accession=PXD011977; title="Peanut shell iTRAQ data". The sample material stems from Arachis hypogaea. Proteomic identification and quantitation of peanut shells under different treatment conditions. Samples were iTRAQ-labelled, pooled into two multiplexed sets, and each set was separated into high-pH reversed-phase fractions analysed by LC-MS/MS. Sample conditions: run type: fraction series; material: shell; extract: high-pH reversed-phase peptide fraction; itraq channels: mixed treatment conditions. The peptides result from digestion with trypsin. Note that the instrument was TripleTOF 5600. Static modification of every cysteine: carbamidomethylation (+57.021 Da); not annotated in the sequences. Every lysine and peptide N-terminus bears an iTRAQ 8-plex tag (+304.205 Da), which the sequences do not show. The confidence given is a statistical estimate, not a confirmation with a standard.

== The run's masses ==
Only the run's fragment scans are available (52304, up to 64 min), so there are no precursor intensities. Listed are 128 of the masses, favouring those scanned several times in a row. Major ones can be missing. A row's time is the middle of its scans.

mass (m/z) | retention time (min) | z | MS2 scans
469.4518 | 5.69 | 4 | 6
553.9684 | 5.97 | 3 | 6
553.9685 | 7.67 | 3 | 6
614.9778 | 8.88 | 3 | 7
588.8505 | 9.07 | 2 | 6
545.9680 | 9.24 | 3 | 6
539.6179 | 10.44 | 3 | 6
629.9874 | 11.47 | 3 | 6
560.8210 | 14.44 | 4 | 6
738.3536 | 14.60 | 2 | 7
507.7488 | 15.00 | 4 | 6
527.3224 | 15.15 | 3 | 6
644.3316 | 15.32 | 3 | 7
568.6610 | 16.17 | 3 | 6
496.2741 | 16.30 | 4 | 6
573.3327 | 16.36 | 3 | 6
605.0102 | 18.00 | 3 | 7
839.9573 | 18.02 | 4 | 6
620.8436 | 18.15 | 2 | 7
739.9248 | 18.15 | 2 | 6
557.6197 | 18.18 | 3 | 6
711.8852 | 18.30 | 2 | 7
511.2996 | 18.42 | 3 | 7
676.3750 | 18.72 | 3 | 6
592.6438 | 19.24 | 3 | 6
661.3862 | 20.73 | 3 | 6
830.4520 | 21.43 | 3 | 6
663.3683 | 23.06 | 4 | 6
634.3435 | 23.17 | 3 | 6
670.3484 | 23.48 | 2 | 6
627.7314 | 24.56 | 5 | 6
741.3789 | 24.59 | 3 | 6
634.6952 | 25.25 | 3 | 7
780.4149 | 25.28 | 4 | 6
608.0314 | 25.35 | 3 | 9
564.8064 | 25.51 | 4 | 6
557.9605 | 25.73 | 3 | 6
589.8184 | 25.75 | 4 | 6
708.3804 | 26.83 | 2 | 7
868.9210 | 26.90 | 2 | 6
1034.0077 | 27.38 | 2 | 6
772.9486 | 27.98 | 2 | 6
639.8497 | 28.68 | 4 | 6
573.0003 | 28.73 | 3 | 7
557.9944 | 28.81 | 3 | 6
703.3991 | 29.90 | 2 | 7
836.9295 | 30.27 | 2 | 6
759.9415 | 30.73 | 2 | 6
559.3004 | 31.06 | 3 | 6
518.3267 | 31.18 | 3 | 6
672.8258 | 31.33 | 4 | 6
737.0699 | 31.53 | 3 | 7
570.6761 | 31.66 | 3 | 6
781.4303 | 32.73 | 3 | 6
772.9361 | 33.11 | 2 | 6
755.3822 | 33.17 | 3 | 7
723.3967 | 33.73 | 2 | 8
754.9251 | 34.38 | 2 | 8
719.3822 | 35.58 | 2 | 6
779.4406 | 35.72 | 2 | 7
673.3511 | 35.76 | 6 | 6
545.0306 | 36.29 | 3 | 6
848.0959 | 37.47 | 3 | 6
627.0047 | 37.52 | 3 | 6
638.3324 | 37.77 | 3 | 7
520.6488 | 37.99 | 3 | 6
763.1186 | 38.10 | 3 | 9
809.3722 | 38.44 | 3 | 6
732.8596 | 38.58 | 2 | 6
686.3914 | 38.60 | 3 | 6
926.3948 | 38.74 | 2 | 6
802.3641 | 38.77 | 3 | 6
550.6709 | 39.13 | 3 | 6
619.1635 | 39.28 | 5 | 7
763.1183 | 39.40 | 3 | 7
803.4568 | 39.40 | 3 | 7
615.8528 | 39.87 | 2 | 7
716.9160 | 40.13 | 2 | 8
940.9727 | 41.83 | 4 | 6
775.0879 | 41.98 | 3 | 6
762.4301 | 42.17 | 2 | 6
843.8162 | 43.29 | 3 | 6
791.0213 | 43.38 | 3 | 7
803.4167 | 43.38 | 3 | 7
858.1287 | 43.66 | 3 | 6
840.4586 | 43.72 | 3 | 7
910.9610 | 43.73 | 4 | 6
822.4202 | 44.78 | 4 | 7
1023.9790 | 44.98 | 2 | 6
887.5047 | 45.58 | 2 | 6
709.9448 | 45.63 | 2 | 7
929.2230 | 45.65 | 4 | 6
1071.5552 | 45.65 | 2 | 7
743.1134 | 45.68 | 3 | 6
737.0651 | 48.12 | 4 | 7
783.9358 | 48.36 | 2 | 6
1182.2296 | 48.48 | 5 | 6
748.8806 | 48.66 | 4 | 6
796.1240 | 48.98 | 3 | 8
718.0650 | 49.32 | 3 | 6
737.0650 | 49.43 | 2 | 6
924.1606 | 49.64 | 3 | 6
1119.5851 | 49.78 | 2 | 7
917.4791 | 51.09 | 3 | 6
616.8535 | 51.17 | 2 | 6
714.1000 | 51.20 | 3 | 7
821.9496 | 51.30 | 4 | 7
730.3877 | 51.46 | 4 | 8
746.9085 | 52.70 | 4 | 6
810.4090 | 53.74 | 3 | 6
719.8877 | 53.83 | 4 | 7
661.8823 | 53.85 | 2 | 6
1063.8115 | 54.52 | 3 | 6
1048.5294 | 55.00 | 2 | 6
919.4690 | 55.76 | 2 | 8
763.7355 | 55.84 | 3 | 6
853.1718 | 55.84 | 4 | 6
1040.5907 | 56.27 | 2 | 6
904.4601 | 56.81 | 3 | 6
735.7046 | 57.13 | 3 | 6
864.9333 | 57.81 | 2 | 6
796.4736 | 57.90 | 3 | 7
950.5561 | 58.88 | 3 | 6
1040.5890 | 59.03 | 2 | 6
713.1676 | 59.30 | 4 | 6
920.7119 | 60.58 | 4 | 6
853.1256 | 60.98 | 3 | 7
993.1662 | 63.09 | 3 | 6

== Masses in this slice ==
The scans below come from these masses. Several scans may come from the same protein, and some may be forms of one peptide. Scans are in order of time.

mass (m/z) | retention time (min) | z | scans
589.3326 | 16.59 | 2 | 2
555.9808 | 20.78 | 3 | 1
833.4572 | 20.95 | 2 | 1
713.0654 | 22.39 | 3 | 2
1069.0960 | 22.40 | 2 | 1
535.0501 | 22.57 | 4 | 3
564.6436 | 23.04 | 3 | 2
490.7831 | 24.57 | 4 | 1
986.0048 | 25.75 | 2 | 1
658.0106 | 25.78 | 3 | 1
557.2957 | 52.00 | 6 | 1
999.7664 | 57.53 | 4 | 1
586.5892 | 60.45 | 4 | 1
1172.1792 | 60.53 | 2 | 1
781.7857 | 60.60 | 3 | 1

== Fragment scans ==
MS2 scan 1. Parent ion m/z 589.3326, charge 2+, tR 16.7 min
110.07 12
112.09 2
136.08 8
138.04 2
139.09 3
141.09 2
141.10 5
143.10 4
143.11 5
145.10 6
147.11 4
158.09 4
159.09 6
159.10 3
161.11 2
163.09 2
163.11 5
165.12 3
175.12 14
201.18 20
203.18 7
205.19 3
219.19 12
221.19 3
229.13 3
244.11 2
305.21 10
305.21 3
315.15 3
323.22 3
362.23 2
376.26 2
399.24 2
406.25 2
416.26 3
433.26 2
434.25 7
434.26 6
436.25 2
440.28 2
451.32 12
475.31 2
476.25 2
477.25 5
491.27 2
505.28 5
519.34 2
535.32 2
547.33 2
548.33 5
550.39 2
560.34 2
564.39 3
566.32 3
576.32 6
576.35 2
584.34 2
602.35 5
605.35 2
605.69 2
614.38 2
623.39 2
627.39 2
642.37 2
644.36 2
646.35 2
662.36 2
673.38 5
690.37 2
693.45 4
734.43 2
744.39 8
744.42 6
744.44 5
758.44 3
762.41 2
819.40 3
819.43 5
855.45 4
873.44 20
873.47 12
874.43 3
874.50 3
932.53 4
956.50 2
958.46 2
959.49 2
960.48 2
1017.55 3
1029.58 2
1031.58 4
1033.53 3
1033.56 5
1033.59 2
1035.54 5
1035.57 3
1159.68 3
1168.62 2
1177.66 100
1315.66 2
Leading candidate: EAAWGLAR [very high, 99%]
From: Fructose-bisphosphate aldolase (Ahy_A03g016352, A0A445E365)
Assignments: {"y1": 175.12, "y4": 416.26, "y6": 673.38, "y7": 744.42, "b1": 434.26, "b2": 505.28, "b4": 762.41, "b5": 819.43, "b6": 932.53, "y1-NH3": 158.09, "y2-NH3": 229.13, "y4-NH3": 399.24, "b4-H2O": 744.39, "a3": 548.33, "immonium R-NH3": 112.09, "immonium W": 159.09, "intact tag": 305.21}

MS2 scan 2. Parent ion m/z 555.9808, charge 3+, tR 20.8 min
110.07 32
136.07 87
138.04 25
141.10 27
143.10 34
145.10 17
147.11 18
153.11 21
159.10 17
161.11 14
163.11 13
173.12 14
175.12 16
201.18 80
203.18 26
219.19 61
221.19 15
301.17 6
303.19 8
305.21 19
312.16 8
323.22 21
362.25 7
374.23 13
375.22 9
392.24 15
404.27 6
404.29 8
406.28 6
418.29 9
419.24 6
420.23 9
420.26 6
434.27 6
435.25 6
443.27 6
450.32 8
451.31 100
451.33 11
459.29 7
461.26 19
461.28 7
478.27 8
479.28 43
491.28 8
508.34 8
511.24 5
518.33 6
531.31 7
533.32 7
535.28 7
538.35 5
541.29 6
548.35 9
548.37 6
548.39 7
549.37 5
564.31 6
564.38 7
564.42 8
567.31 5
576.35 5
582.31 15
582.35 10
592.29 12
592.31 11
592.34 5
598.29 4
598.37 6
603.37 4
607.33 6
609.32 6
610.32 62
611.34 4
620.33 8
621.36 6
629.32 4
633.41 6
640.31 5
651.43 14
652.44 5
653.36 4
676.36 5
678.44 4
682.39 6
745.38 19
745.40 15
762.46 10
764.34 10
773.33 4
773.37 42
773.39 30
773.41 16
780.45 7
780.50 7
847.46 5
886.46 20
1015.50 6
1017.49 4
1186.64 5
Leading candidate: SSMYIESLK [very high, 99%]
From: ALIX V-shaped domain-containing protein (Ahy_A05g021677, A0A445CY02)
Assignments: {"y1": 451.31, "y3": 651.43, "b1": 392.24, "b2": 479.28, "b3": 610.32, "b4": 773.37, "b5": 886.46, "b6": 1015.50, "y3-H2O": 633.41, "y4-H2O": 762.46, "y8-NH3(2+)": 629.32, "b2-H2O": 461.26, "b3-H2O": 592.31, "a3": 582.31, "a4": 745.38, "immonium Y": 136.07}

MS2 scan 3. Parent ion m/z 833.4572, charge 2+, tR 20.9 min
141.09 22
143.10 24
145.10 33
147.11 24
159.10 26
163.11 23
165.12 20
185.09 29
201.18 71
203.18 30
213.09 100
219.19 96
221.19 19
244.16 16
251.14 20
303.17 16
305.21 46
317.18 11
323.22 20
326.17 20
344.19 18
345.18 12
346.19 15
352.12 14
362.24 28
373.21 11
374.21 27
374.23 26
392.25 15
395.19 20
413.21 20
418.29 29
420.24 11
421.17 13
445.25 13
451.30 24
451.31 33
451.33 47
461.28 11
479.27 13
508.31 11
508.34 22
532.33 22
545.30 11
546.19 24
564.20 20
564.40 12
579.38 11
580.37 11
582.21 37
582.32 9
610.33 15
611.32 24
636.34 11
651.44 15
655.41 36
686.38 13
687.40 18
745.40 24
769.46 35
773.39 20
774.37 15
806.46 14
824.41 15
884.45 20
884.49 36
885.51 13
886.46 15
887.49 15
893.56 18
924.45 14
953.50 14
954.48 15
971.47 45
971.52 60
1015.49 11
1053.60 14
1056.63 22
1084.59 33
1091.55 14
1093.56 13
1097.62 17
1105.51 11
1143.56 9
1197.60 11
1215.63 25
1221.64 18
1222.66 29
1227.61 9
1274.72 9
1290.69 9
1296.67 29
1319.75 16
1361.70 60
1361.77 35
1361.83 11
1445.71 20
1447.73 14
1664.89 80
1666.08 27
Same neutral mass as scan 2, at another charge and at about the same time. Shared peaks include scan 2's b2, b5, b6, y1 and y3.
Leading candidate: SSMYIESLK [high, 90%]
From: ALIX V-shaped domain-containing protein (Ahy_A05g021677, A0A445CY02)
Assignments: {"y1": 451.31, "y2": 564.40, "y3": 651.44, "y5": 893.56, "y6": 1056.63, "y8": 1274.72, "b1": 392.25, "b2": 479.27, "b4": 773.39, "b5": 886.46, "b6": 1015.49, "b8": 1215.63, "b8-H2O": 1197.60, "a3": 582.32}

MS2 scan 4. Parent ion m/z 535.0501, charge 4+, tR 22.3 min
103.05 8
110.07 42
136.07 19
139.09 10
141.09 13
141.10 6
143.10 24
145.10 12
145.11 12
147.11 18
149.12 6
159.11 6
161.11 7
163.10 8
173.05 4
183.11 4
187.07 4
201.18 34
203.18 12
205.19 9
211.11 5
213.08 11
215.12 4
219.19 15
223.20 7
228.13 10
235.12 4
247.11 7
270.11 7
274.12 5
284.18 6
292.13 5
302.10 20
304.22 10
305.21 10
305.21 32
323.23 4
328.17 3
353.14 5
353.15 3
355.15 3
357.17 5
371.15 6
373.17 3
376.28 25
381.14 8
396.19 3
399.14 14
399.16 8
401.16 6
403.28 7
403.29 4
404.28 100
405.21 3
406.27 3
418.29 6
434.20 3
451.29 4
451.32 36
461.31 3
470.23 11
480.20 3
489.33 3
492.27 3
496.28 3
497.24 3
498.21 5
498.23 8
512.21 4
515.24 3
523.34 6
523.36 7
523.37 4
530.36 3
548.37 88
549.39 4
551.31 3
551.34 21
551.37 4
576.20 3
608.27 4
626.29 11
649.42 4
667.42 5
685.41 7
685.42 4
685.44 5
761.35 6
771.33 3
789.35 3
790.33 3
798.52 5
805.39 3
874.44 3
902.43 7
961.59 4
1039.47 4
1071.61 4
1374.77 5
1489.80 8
Leading candidate: VFPN[Deamidated]GEVQYLHPK [high, 85%]
From: Photosystem I reaction center subunit II, chloroplastic (Ahy_B09g095808, A0A444XGJ6)
Assignments: {"y1": 451.32, "y2": 548.37, "y3": 685.44, "y4": 798.52, "y5": 961.59, "y9": 1374.77, "y10": 1489.80, "b1": 404.28, "b2": 551.34, "y2-H2O": 530.36, "y3-H2O": 667.42, "a1": 376.28, "a2": 523.36, "int. PN[Deamidated]G": 270.11, "immonium H": 110.07, "immonium Y": 136.07}

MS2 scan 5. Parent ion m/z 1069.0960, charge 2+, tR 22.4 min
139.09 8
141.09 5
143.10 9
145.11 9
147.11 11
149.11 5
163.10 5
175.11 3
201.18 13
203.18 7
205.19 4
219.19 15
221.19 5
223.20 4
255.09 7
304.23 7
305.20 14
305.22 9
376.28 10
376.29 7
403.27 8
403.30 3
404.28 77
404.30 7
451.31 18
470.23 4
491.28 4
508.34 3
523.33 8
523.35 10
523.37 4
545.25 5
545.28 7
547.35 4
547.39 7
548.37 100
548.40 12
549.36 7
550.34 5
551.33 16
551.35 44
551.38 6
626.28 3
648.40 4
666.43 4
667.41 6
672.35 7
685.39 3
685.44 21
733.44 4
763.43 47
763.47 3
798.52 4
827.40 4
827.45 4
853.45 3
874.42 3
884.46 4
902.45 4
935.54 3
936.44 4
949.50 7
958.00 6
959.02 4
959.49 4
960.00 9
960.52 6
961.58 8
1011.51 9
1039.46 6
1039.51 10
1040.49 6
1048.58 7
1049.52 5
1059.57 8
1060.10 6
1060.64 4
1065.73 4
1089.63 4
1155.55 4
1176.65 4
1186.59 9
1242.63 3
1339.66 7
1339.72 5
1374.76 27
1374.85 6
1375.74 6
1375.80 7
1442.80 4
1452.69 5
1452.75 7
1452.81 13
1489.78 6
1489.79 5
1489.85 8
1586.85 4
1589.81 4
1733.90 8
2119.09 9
The same neutral mass as scan 4, at another charge and at about the same time. Shared peaks include that scan's b2, y1, y2, y3, y4, y5, y9 and y10.
Leading candidate: VFPN[Deamidated]GEVQYLHPK [very high, 99%]
From: Photosystem I reaction center subunit II, chloroplastic (Ahy_B09g095808, A0A444XGJ6)
Assignments: {"y1": 451.31, "y2": 548.37, "y3": 685.44, "y4": 798.52, "y5": 961.58, "y6": 1089.63, "y9": 1374.76, "y10": 1489.79, "y11": 1586.85, "y12": 1733.90, "b1": 404.28, "b2": 551.35, "b3": 648.40, "b4": 763.43, "b6": 949.50, "b9": 1339.66, "b10": 1452.75, "b11": 1589.81, "y3-H2O": 667.41, "a1": 376.29, "a2": 523.35, "prec-H2O(2+)": 1060.10, "int. PN[Deamidated]GEVQ": 626.28}

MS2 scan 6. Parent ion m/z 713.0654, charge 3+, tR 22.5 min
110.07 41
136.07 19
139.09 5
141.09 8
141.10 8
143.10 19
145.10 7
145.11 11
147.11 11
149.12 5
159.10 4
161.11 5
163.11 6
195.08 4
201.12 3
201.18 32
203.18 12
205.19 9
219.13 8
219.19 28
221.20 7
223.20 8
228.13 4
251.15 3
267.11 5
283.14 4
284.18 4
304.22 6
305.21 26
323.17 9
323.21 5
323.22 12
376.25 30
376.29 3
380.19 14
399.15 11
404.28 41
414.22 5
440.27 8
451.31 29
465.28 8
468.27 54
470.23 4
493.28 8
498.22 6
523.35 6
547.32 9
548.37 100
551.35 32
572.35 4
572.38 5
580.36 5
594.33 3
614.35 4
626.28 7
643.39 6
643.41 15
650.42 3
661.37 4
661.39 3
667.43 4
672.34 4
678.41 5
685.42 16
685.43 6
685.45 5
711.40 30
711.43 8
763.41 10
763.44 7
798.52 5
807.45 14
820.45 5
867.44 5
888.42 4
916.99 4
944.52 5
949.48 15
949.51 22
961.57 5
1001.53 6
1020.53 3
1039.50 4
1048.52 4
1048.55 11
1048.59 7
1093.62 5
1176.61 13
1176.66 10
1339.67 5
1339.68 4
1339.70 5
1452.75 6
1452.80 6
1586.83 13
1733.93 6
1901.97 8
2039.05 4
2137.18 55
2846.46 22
The same neutral mass as scan 4, in a different charge state and at about the same time. The peaks in common include scan 4's b1, b2, y1, y2, y3, y4 and y5.
Leading candidate: VFPN[Deamidated]GEVQYLHPK [high, 95%]
From: Photosystem I reaction center subunit II, chloroplastic (Ahy_B09g095808, A0A444XGJ6)
Assignments: {"y1": 451.31, "y2": 548.37, "y3": 685.43, "y4": 798.52, "y5": 961.57, "y11": 1586.83, "y12": 1733.93, "y12(2+)": 867.44, "b1": 404.28, "b2": 551.35, "b4": 763.44, "b5": 820.45, "b6": 949.51, "b7": 1048.55, "b8": 1176.61, "b9": 1339.68, "b10": 1452.75, "a1": 376.29, "a2": 523.35, "prec": 2137.18, "int. PN[Deamidated]GE": 399.15, "int. PN[Deamidated]GEV": 498.22, "immonium H": 110.07, "immonium Y": 136.07, "intact tag": 305.21}

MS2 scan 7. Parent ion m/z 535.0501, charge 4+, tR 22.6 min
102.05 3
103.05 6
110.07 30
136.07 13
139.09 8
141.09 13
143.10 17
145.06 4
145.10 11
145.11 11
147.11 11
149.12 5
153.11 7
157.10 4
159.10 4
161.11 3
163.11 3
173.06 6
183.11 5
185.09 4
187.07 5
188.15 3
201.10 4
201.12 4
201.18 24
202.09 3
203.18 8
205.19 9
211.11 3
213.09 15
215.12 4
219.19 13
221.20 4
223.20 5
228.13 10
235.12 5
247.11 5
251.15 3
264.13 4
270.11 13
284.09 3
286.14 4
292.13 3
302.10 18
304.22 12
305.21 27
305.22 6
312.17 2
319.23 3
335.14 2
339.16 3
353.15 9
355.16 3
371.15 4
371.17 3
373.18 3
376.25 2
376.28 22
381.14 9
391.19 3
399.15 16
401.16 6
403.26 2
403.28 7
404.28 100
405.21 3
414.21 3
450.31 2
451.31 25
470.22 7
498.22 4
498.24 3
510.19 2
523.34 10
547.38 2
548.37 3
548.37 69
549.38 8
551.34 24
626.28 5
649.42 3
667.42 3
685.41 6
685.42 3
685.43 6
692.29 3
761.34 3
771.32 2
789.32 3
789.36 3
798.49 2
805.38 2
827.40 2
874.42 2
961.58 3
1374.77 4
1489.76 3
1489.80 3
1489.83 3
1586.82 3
The same precursor as scan 4 and at about the same time. Shared peaks include scan 4's b1, b2, y1, y2, y3, y5, y9 and y10.
Leading candidate: VFPN[Deamidated]GEVQYLHPK [high, 95%]
From: Photosystem I reaction center subunit II, chloroplastic (Ahy_B09g095808, A0A444XGJ6)
Assignments: {"y1": 451.31, "y2": 548.37, "y3": 685.43, "y5": 961.58, "y9": 1374.77, "y10": 1489.80, "b1": 404.28, "b2": 551.34, "a1": 376.28, "a2": 523.34, "int. PN[Deamidated]G": 270.11, "int. N[Deamidated]GE-H2O": 284.09, "int. GEV": 286.14, "int. N[Deamidated]GE": 302.10, "int. PN[Deamidated]GE": 399.15, "int. N[Deamidated]GEV": 401.16, "int. QYL": 405.21, "int. PN[Deamidated]GEV": 498.22, "immonium E": 102.05, "immonium H": 110.07, "immonium Y": 136.07}

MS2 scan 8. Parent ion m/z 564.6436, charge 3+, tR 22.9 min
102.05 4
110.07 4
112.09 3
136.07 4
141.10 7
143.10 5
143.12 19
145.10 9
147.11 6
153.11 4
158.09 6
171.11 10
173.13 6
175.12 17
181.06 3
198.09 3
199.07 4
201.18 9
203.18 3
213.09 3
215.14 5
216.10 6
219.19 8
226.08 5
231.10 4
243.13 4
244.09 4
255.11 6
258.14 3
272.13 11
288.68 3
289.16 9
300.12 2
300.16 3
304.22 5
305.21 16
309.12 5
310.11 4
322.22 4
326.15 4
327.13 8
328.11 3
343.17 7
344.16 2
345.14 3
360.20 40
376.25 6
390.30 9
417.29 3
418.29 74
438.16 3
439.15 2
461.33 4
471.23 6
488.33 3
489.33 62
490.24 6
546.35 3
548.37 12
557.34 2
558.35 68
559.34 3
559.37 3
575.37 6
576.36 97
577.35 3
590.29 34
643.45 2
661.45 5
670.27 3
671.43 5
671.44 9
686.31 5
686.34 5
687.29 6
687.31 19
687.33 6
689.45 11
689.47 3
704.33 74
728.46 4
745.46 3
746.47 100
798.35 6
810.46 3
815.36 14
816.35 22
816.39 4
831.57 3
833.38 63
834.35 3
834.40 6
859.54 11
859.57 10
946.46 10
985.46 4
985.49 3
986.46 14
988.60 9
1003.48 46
Leading candidate: LASIGLENTEANR [very high, 99%]
From: Fructose-bisphosphate aldolase (Ahy_A03g016352, A0A445E365)
Assignments: {"y1": 175.12, "y2": 289.16, "y3": 360.20, "y5": 590.29, "y6": 704.33, "y7": 833.38, "y8": 946.46, "y9": 1003.48, "b1": 418.29, "b2": 489.33, "b3": 576.36, "b4": 689.45, "b5": 746.47, "b6": 859.54, "b7": 988.60, "y1-NH3": 158.09, "y2-NH3": 272.13, "y3-NH3": 343.17, "y4-H2O": 471.23, "y6-H2O": 686.31, "y6-NH3": 687.31, "y6-NH3(2+)": 344.16, "y7-H2O": 815.36, "y7-NH3": 816.35, "y9-H2O": 985.46, "y9-NH3": 986.46, "b3-H2O": 558.35, "b4-H2O": 671.44, "b5-H2O": 728.46, "a1": 390.30, "a2": 461.33, "a3": 548.37, "a4": 661.45, "int. IG-CO": 143.12, "int. IG": 171.11, "int. NT-H2O": 198.09, "int. TE-H2O": 213.09, "int. LE-CO": 215.14, "int. NT": 216.10, "int. EN-H2O": 226.08, "int. TE": 231.10, "int. LE": 243.13, "int. EN": 244.09, "int. ENT-H2O": 327.13, "int. ENT": 345.14, "immonium E": 102.05, "immonium R-NH3": 112.09}

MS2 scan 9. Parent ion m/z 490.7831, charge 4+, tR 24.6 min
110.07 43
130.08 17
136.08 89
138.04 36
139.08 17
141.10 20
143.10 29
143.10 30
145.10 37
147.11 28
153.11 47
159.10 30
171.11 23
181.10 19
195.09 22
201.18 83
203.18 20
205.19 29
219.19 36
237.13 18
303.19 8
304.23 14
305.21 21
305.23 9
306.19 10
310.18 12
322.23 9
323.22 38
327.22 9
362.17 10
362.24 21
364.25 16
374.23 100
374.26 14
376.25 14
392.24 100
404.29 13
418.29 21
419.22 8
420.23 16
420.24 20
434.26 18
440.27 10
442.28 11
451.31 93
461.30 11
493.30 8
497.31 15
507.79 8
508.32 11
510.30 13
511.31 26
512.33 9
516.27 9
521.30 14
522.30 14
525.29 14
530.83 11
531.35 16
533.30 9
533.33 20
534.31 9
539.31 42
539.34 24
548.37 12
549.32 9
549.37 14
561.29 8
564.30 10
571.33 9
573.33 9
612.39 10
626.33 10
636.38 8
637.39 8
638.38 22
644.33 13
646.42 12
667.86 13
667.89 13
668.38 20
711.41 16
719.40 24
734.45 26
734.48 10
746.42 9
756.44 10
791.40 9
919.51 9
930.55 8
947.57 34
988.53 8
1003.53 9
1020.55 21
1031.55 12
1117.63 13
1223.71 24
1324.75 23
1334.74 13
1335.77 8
Leading candidate: SFPTYLGRPWK [very high, 99%]
From: Pectinesterase (Ahy_A02g009573, A0A445EHF2)
Assignments: {"y1": 451.31, "y2": 637.39, "y3": 734.45, "y5": 947.57, "y6(2+)": 530.83, "y7": 1223.71, "y8": 1324.75, "y9(2+)": 711.41, "b1": 392.24, "b2": 539.31, "b4-H2O": 719.40, "a1": 364.25, "a2": 511.31, "immonium Y": 136.08, "intact tag": 305.21}

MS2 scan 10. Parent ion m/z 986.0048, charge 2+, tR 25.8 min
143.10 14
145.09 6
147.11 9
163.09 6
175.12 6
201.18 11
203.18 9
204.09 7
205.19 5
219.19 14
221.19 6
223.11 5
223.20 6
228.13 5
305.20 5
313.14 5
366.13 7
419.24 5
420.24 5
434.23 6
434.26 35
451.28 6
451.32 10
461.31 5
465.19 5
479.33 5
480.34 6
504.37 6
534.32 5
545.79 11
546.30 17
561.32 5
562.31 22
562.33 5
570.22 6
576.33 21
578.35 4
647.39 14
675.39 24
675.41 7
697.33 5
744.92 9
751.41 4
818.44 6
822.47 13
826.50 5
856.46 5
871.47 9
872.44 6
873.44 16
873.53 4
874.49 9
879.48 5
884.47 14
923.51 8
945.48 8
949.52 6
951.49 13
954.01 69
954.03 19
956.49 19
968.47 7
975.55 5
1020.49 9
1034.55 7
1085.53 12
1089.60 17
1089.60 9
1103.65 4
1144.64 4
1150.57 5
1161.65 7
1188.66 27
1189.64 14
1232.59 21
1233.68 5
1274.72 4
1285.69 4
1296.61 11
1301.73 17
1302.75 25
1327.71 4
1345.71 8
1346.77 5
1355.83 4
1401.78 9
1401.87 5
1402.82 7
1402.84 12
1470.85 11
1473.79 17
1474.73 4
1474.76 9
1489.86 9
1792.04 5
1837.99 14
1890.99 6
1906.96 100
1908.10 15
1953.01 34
Leading candidate: EQIFEM[Oxidation]PTGGAAIMR [moderate, 80%]; alternatively EQIFEMPTGGAAIM[Oxidation]R [very low, 10%]
From: Photosystem I reaction center subunit II, chloroplastic (Ahy_B09g095808, A0A444XGJ6)
Assignments for the leading candidate: {"y1": 175.12, "y3": 419.24, "y5": 561.32, "y10": 1020.49, "y12": 1296.61, "b1": 434.26, "b2": 562.31, "b3": 675.39, "b4": 822.47, "b5": 951.49, "y10-CH4SO": 956.49, "y11-CH4SO": 1085.53, "a2": 534.32, "a5": 923.51, "prec-CH4SO(2+)": 954.01}

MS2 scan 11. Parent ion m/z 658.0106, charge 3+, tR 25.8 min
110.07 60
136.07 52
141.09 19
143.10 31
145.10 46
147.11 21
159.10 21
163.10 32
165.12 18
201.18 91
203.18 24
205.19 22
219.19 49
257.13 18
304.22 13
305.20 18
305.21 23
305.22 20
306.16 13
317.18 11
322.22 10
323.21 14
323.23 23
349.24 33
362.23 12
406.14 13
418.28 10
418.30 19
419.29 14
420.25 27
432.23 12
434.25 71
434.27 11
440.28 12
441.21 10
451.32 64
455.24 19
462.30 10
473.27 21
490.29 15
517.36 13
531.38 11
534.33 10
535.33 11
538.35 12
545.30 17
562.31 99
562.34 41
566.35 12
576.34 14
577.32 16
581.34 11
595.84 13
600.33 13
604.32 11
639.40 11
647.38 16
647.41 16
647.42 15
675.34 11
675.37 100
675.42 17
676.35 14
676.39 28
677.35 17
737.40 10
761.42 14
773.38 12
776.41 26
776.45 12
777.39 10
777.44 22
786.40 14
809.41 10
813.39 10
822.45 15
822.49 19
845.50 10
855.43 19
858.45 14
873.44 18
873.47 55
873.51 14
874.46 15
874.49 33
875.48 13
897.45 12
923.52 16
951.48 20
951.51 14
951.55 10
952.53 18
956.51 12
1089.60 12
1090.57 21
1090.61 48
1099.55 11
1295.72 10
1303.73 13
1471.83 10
Leading candidate: EQIFEM[Oxidation]PTGGAAIMR with an M+1 precursor [high, 90%]
From: Photosystem I reaction center subunit II, chloroplastic (Ahy_B09g095808, A0A444XGJ6)
Assignments: {"y2": 306.16, "y4": 490.29, "y8": 776.41, "y9": 873.47, "b1": 434.25, "b2": 562.31, "b5": 951.51, "y9-H2O": 855.43, "a2": 534.33, "a3": 647.41, "a5": 923.52, "a2+i": 535.33}

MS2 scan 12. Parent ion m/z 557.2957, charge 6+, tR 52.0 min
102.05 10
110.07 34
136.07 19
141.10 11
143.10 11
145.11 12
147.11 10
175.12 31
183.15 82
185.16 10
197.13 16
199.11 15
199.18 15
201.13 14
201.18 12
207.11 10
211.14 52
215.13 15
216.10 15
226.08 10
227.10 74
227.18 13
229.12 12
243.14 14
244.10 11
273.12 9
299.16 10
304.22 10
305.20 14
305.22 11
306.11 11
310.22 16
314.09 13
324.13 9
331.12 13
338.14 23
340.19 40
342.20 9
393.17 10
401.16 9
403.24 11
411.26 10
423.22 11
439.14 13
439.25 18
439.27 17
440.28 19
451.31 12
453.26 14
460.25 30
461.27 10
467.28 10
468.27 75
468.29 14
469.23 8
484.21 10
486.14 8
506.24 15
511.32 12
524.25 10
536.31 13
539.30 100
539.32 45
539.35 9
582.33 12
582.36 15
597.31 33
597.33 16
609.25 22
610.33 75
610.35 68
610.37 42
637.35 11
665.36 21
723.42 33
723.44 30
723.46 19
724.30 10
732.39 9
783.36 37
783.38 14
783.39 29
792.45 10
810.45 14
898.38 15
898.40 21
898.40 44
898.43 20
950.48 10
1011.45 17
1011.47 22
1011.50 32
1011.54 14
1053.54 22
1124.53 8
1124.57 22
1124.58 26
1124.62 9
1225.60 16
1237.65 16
Leading candidate: YAAISQDN[Deamidated]GLVPIVEPEILLDGEHGIDR [high, 90%]
From: Fructose-bisphosphate aldolase (Ahy_A03g016352, A0A445E365)
Assignments: {"y1": 175.12, "y4": 460.25, "y5": 597.31, "y5(2+)": 299.16, "y7": 783.38, "y8": 898.40, "y9": 1011.50, "y9(2+)": 506.24, "y10": 1124.57, "y11": 1237.65, "b1": 468.27, "b2": 539.32, "b3": 610.35, "b4": 723.44, "b5": 810.45, "b7": 1053.54, "b9": 1225.60, "y2-NH3": 273.12, "y11-H2O(2+)": 610.33, "b5-H2O": 792.45, "a1": 440.28, "a2": 511.32, "a3": 582.36, "int. SQD": 331.12, "int. PEI": 340.19, "int. IVE": 342.20, "int. DN[Deamidated]GL": 401.16, "int. EPEI": 469.23, "int. PIVEP": 536.31, "immonium E": 102.05, "immonium H": 110.07, "immonium Y": 136.07}

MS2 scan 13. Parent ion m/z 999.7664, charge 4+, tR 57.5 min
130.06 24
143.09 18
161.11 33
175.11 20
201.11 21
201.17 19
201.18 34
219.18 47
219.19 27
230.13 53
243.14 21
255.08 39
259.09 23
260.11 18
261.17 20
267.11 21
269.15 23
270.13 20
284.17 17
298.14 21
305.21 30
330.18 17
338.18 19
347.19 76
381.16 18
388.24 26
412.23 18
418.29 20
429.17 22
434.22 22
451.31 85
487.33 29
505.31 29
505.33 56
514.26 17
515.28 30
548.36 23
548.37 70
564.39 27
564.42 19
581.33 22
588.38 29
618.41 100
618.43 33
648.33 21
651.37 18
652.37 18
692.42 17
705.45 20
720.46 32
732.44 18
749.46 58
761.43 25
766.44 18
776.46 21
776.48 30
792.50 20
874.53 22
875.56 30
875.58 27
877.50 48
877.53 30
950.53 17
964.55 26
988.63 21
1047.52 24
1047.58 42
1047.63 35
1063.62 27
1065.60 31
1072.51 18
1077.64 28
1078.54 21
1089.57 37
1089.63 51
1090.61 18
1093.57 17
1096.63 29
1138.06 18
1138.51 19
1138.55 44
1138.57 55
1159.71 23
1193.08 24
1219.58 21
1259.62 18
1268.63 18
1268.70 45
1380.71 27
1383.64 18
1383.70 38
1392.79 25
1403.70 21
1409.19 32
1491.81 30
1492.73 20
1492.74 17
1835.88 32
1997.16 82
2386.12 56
Leading candidate: TVIMQSTISDVIQPVGWHEWNGDFALDTLVYR with an M+1 precursor [high, 90%]
From: Pectinesterase (Ahy_A02g009573, A0A445EHF2)
Assignments: {"y2": 338.18, "y8": 950.53, "y12": 1383.70, "y15": 1835.88, "y19(2+)": 1138.06, "y24(2+)": 1409.19, "b2": 505.33, "b4": 749.46, "b6": 964.55, "b7": 1065.60, "y20-NH3": 2386.12, "y20-H2O(2+)": 1193.08, "b7-H2O": 1047.58, "y19(2+)+i": 1138.57}

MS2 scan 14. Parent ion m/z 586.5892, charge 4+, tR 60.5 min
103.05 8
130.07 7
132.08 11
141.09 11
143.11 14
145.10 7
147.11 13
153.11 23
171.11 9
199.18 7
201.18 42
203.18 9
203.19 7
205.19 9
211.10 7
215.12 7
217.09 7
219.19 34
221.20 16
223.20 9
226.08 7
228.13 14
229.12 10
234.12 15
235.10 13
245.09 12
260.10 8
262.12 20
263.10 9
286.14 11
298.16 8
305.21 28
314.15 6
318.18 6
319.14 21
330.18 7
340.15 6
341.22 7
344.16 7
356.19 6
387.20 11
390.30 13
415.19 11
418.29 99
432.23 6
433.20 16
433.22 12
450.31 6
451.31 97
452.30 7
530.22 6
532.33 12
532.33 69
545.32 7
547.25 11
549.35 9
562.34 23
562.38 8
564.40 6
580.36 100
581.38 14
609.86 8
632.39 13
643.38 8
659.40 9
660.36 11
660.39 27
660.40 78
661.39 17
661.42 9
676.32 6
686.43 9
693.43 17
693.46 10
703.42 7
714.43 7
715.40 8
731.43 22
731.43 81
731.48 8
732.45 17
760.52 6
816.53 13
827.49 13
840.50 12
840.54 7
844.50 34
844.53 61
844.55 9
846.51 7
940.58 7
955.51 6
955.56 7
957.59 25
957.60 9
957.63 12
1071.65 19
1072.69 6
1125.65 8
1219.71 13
Leading candidate: LNQALINFGLDFLEK [very high, 99%]
From: serine--tRNA ligase (Ahy_A06g027408, A0A445CNK2)
Assignments: {"y1": 451.31, "y2": 580.36, "y3": 693.46, "y4": 840.50, "y5": 955.56, "y7": 1125.65, "b1": 418.29, "b2": 532.33, "b3": 660.40, "b4": 731.43, "b5": 844.53, "b6": 957.60, "b7": 1071.65, "y2-H2O": 562.34, "b3-NH3": 643.38, "b5-NH3": 827.49, "b6-NH3": 940.58, "a1": 390.30, "a3": 632.39, "a5": 816.53, "int. IN": 228.13, "int. LD": 229.12, "int. NF": 262.12, "int. DF": 263.10, "int. FGL": 318.18, "int. NFG": 319.14, "intact tag": 305.21}

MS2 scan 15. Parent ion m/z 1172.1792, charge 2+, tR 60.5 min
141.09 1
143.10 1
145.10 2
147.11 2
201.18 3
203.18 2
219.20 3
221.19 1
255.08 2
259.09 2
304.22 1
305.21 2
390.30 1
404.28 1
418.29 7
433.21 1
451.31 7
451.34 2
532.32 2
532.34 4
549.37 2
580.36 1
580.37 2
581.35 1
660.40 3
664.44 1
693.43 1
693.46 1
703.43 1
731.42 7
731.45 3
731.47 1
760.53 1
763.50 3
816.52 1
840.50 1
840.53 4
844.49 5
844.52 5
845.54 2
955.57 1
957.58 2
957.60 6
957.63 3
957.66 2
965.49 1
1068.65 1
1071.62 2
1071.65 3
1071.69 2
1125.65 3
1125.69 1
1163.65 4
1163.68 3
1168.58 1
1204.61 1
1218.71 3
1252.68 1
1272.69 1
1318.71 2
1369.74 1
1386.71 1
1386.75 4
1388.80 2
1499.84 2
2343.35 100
Same neutral mass as scan 14, in a different charge state and at about the same time. Recurring here: scan 14's b5, b6, b7, y1, y2, y3, y4 and y7.
Leading candidate: LNQALINFGLDFLEK [very high, 99%]
From: serine--tRNA ligase (Ahy_A06g027408, A0A445CNK2)
Assignments: {"y1": 451.31, "y2": 580.36, "y3": 693.46, "y4": 840.50, "y7": 1125.65, "y8": 1272.69, "y9": 1386.75, "y10": 1499.84, "b1": 418.29, "b2": 532.34, "b3": 660.40, "b4": 731.42, "b5": 844.52, "b6": 957.60, "b7": 1071.65, "b8": 1218.71, "b10": 1388.80, "y9-NH3": 1369.74, "a1": 390.30, "a5": 816.52, "prec-NH3(2+)": 1163.68, "prec": 2343.35, "int. FGLD": 433.21, "intact tag": 305.21}

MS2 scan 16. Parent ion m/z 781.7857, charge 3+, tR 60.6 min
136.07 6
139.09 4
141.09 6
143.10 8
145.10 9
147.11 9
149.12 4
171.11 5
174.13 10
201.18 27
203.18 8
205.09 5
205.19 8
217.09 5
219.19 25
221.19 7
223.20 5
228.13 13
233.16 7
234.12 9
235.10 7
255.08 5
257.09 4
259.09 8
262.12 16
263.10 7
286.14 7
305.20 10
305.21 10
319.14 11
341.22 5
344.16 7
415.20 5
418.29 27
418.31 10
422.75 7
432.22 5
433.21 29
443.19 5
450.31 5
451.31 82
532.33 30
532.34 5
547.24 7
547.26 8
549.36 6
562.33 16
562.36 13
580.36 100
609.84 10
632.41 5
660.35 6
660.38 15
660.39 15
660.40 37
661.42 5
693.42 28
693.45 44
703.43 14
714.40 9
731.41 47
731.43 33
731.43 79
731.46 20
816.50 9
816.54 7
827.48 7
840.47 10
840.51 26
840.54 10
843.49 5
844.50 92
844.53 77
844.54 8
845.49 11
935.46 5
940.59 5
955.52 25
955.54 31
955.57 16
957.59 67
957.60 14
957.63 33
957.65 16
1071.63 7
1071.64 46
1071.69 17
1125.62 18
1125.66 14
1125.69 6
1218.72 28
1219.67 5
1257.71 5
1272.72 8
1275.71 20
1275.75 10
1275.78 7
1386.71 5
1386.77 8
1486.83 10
The same neutral mass as scan 14, at another charge and at about the same time. Recurring here: that scan's b6, b7, y1, y2, y3, y4, y5 and y7.
Leading candidate: LNQALINFGLDFLEK [very high, 99%]
From: serine--tRNA ligase (Ahy_A06g027408, A0A445CNK2)
Assignments: {"y1": 451.31, "y2": 580.36, "y3": 693.45, "y4": 840.51, "y5": 955.54, "y7": 1125.66, "y8": 1272.72, "y9": 1386.77, "b1": 418.29, "b2": 532.34, "b3": 660.40, "b4": 731.43, "b5": 844.53, "b6": 957.60, "b7": 1071.64, "b8": 1218.72, "b9": 1275.75, "y2-H2O": 562.36, "b4-NH3": 714.40, "b5-NH3": 827.48, "b6-NH3": 940.59, "b9-H2O": 1257.71, "b11-NH3": 1486.83, "a3": 632.41, "a4": 703.43, "int. NFG": 319.14, "int. LIN": 341.22, "int. FGLD": 433.21, "intact tag": 305.21}

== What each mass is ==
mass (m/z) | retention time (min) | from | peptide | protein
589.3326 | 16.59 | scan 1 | EAAWGLAR | Fructose-bisphosphate aldolase (A0A445E365)
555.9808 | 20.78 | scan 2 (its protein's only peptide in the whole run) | SSMYIESLK | ALIX V-shaped domain-containing protein (A0A445CY02) (rests on one peptide)
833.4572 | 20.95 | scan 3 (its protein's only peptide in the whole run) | SSMYIESLK | ALIX V-shaped domain-containing protein (A0A445CY02) (rests on one peptide)
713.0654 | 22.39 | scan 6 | VFPN[Deamidated]GEVQYLHPK | Photosystem I reaction center subunit II, chloroplastic (A0A444XGJ6)
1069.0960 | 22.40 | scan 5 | VFPN[Deamidated]GEVQYLHPK | Photosystem I reaction center subunit II, chloroplastic (A0A444XGJ6)
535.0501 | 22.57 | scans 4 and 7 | VFPN[Deamidated]GEVQYLHPK | Photosystem I reaction center subunit II, chloroplastic (A0A444XGJ6)
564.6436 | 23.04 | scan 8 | LASIGLENTEANR | Fructose-bisphosphate aldolase (A0A445E365)
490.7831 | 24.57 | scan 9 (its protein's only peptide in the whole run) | SFPTYLGRPWK | Pectinesterase (A0A445EHF2) (rests on one peptide)
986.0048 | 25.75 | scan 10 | EQIFEM[Oxidation]PTGGAAIMR (site uncertain) | Photosystem I reaction center subunit II, chloroplastic (A0A444XGJ6)
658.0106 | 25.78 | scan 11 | EQIFEM[Oxidation]PTGGAAIMR with an M+1 precursor | Photosystem I reaction center subunit II, chloroplastic (A0A444XGJ6)
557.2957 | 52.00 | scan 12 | YAAISQDN[Deamidated]GLVPIVEPEILLDGEHGIDR | Fructose-bisphosphate aldolase (A0A445E365)
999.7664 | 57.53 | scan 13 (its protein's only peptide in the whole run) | TVIMQSTISDVIQPVGWHEWNGDFALDTLVYR with an M+1 precursor | Pectinesterase (A0A445EHF2) (rests on one peptide)
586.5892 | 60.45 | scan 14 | LNQALINFGLDFLEK | serine--tRNA ligase (A0A445CNK2)
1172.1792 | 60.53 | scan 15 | LNQALINFGLDFLEK | serine--tRNA ligase (A0A445CNK2)
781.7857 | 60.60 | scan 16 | LNQALINFGLDFLEK | serine--tRNA ligase (A0A445CNK2)

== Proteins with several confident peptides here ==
- Scans 1, 8 and 12: 3 peptides of Fructose-bisphosphate aldolase (Ahy_A03g016352, A0A445E365). These scans cover residues 87-99 and 207-242 of its 402 residues.
- Scans 4, 5, 6, 7, 10 and 11: 2 peptides of Photosystem I reaction center subunit II, chloroplastic (Ahy_B09g095808, A0A444XGJ6). These scans cover residues 109-123 and 157-169 of its 210 residues.
- Scans 9 and 13: 2 peptides of Pectinesterase (Ahy_A02g009573, A0A445EHF2). These scans cover residues 499-509 and 514-545 of its 600 residues.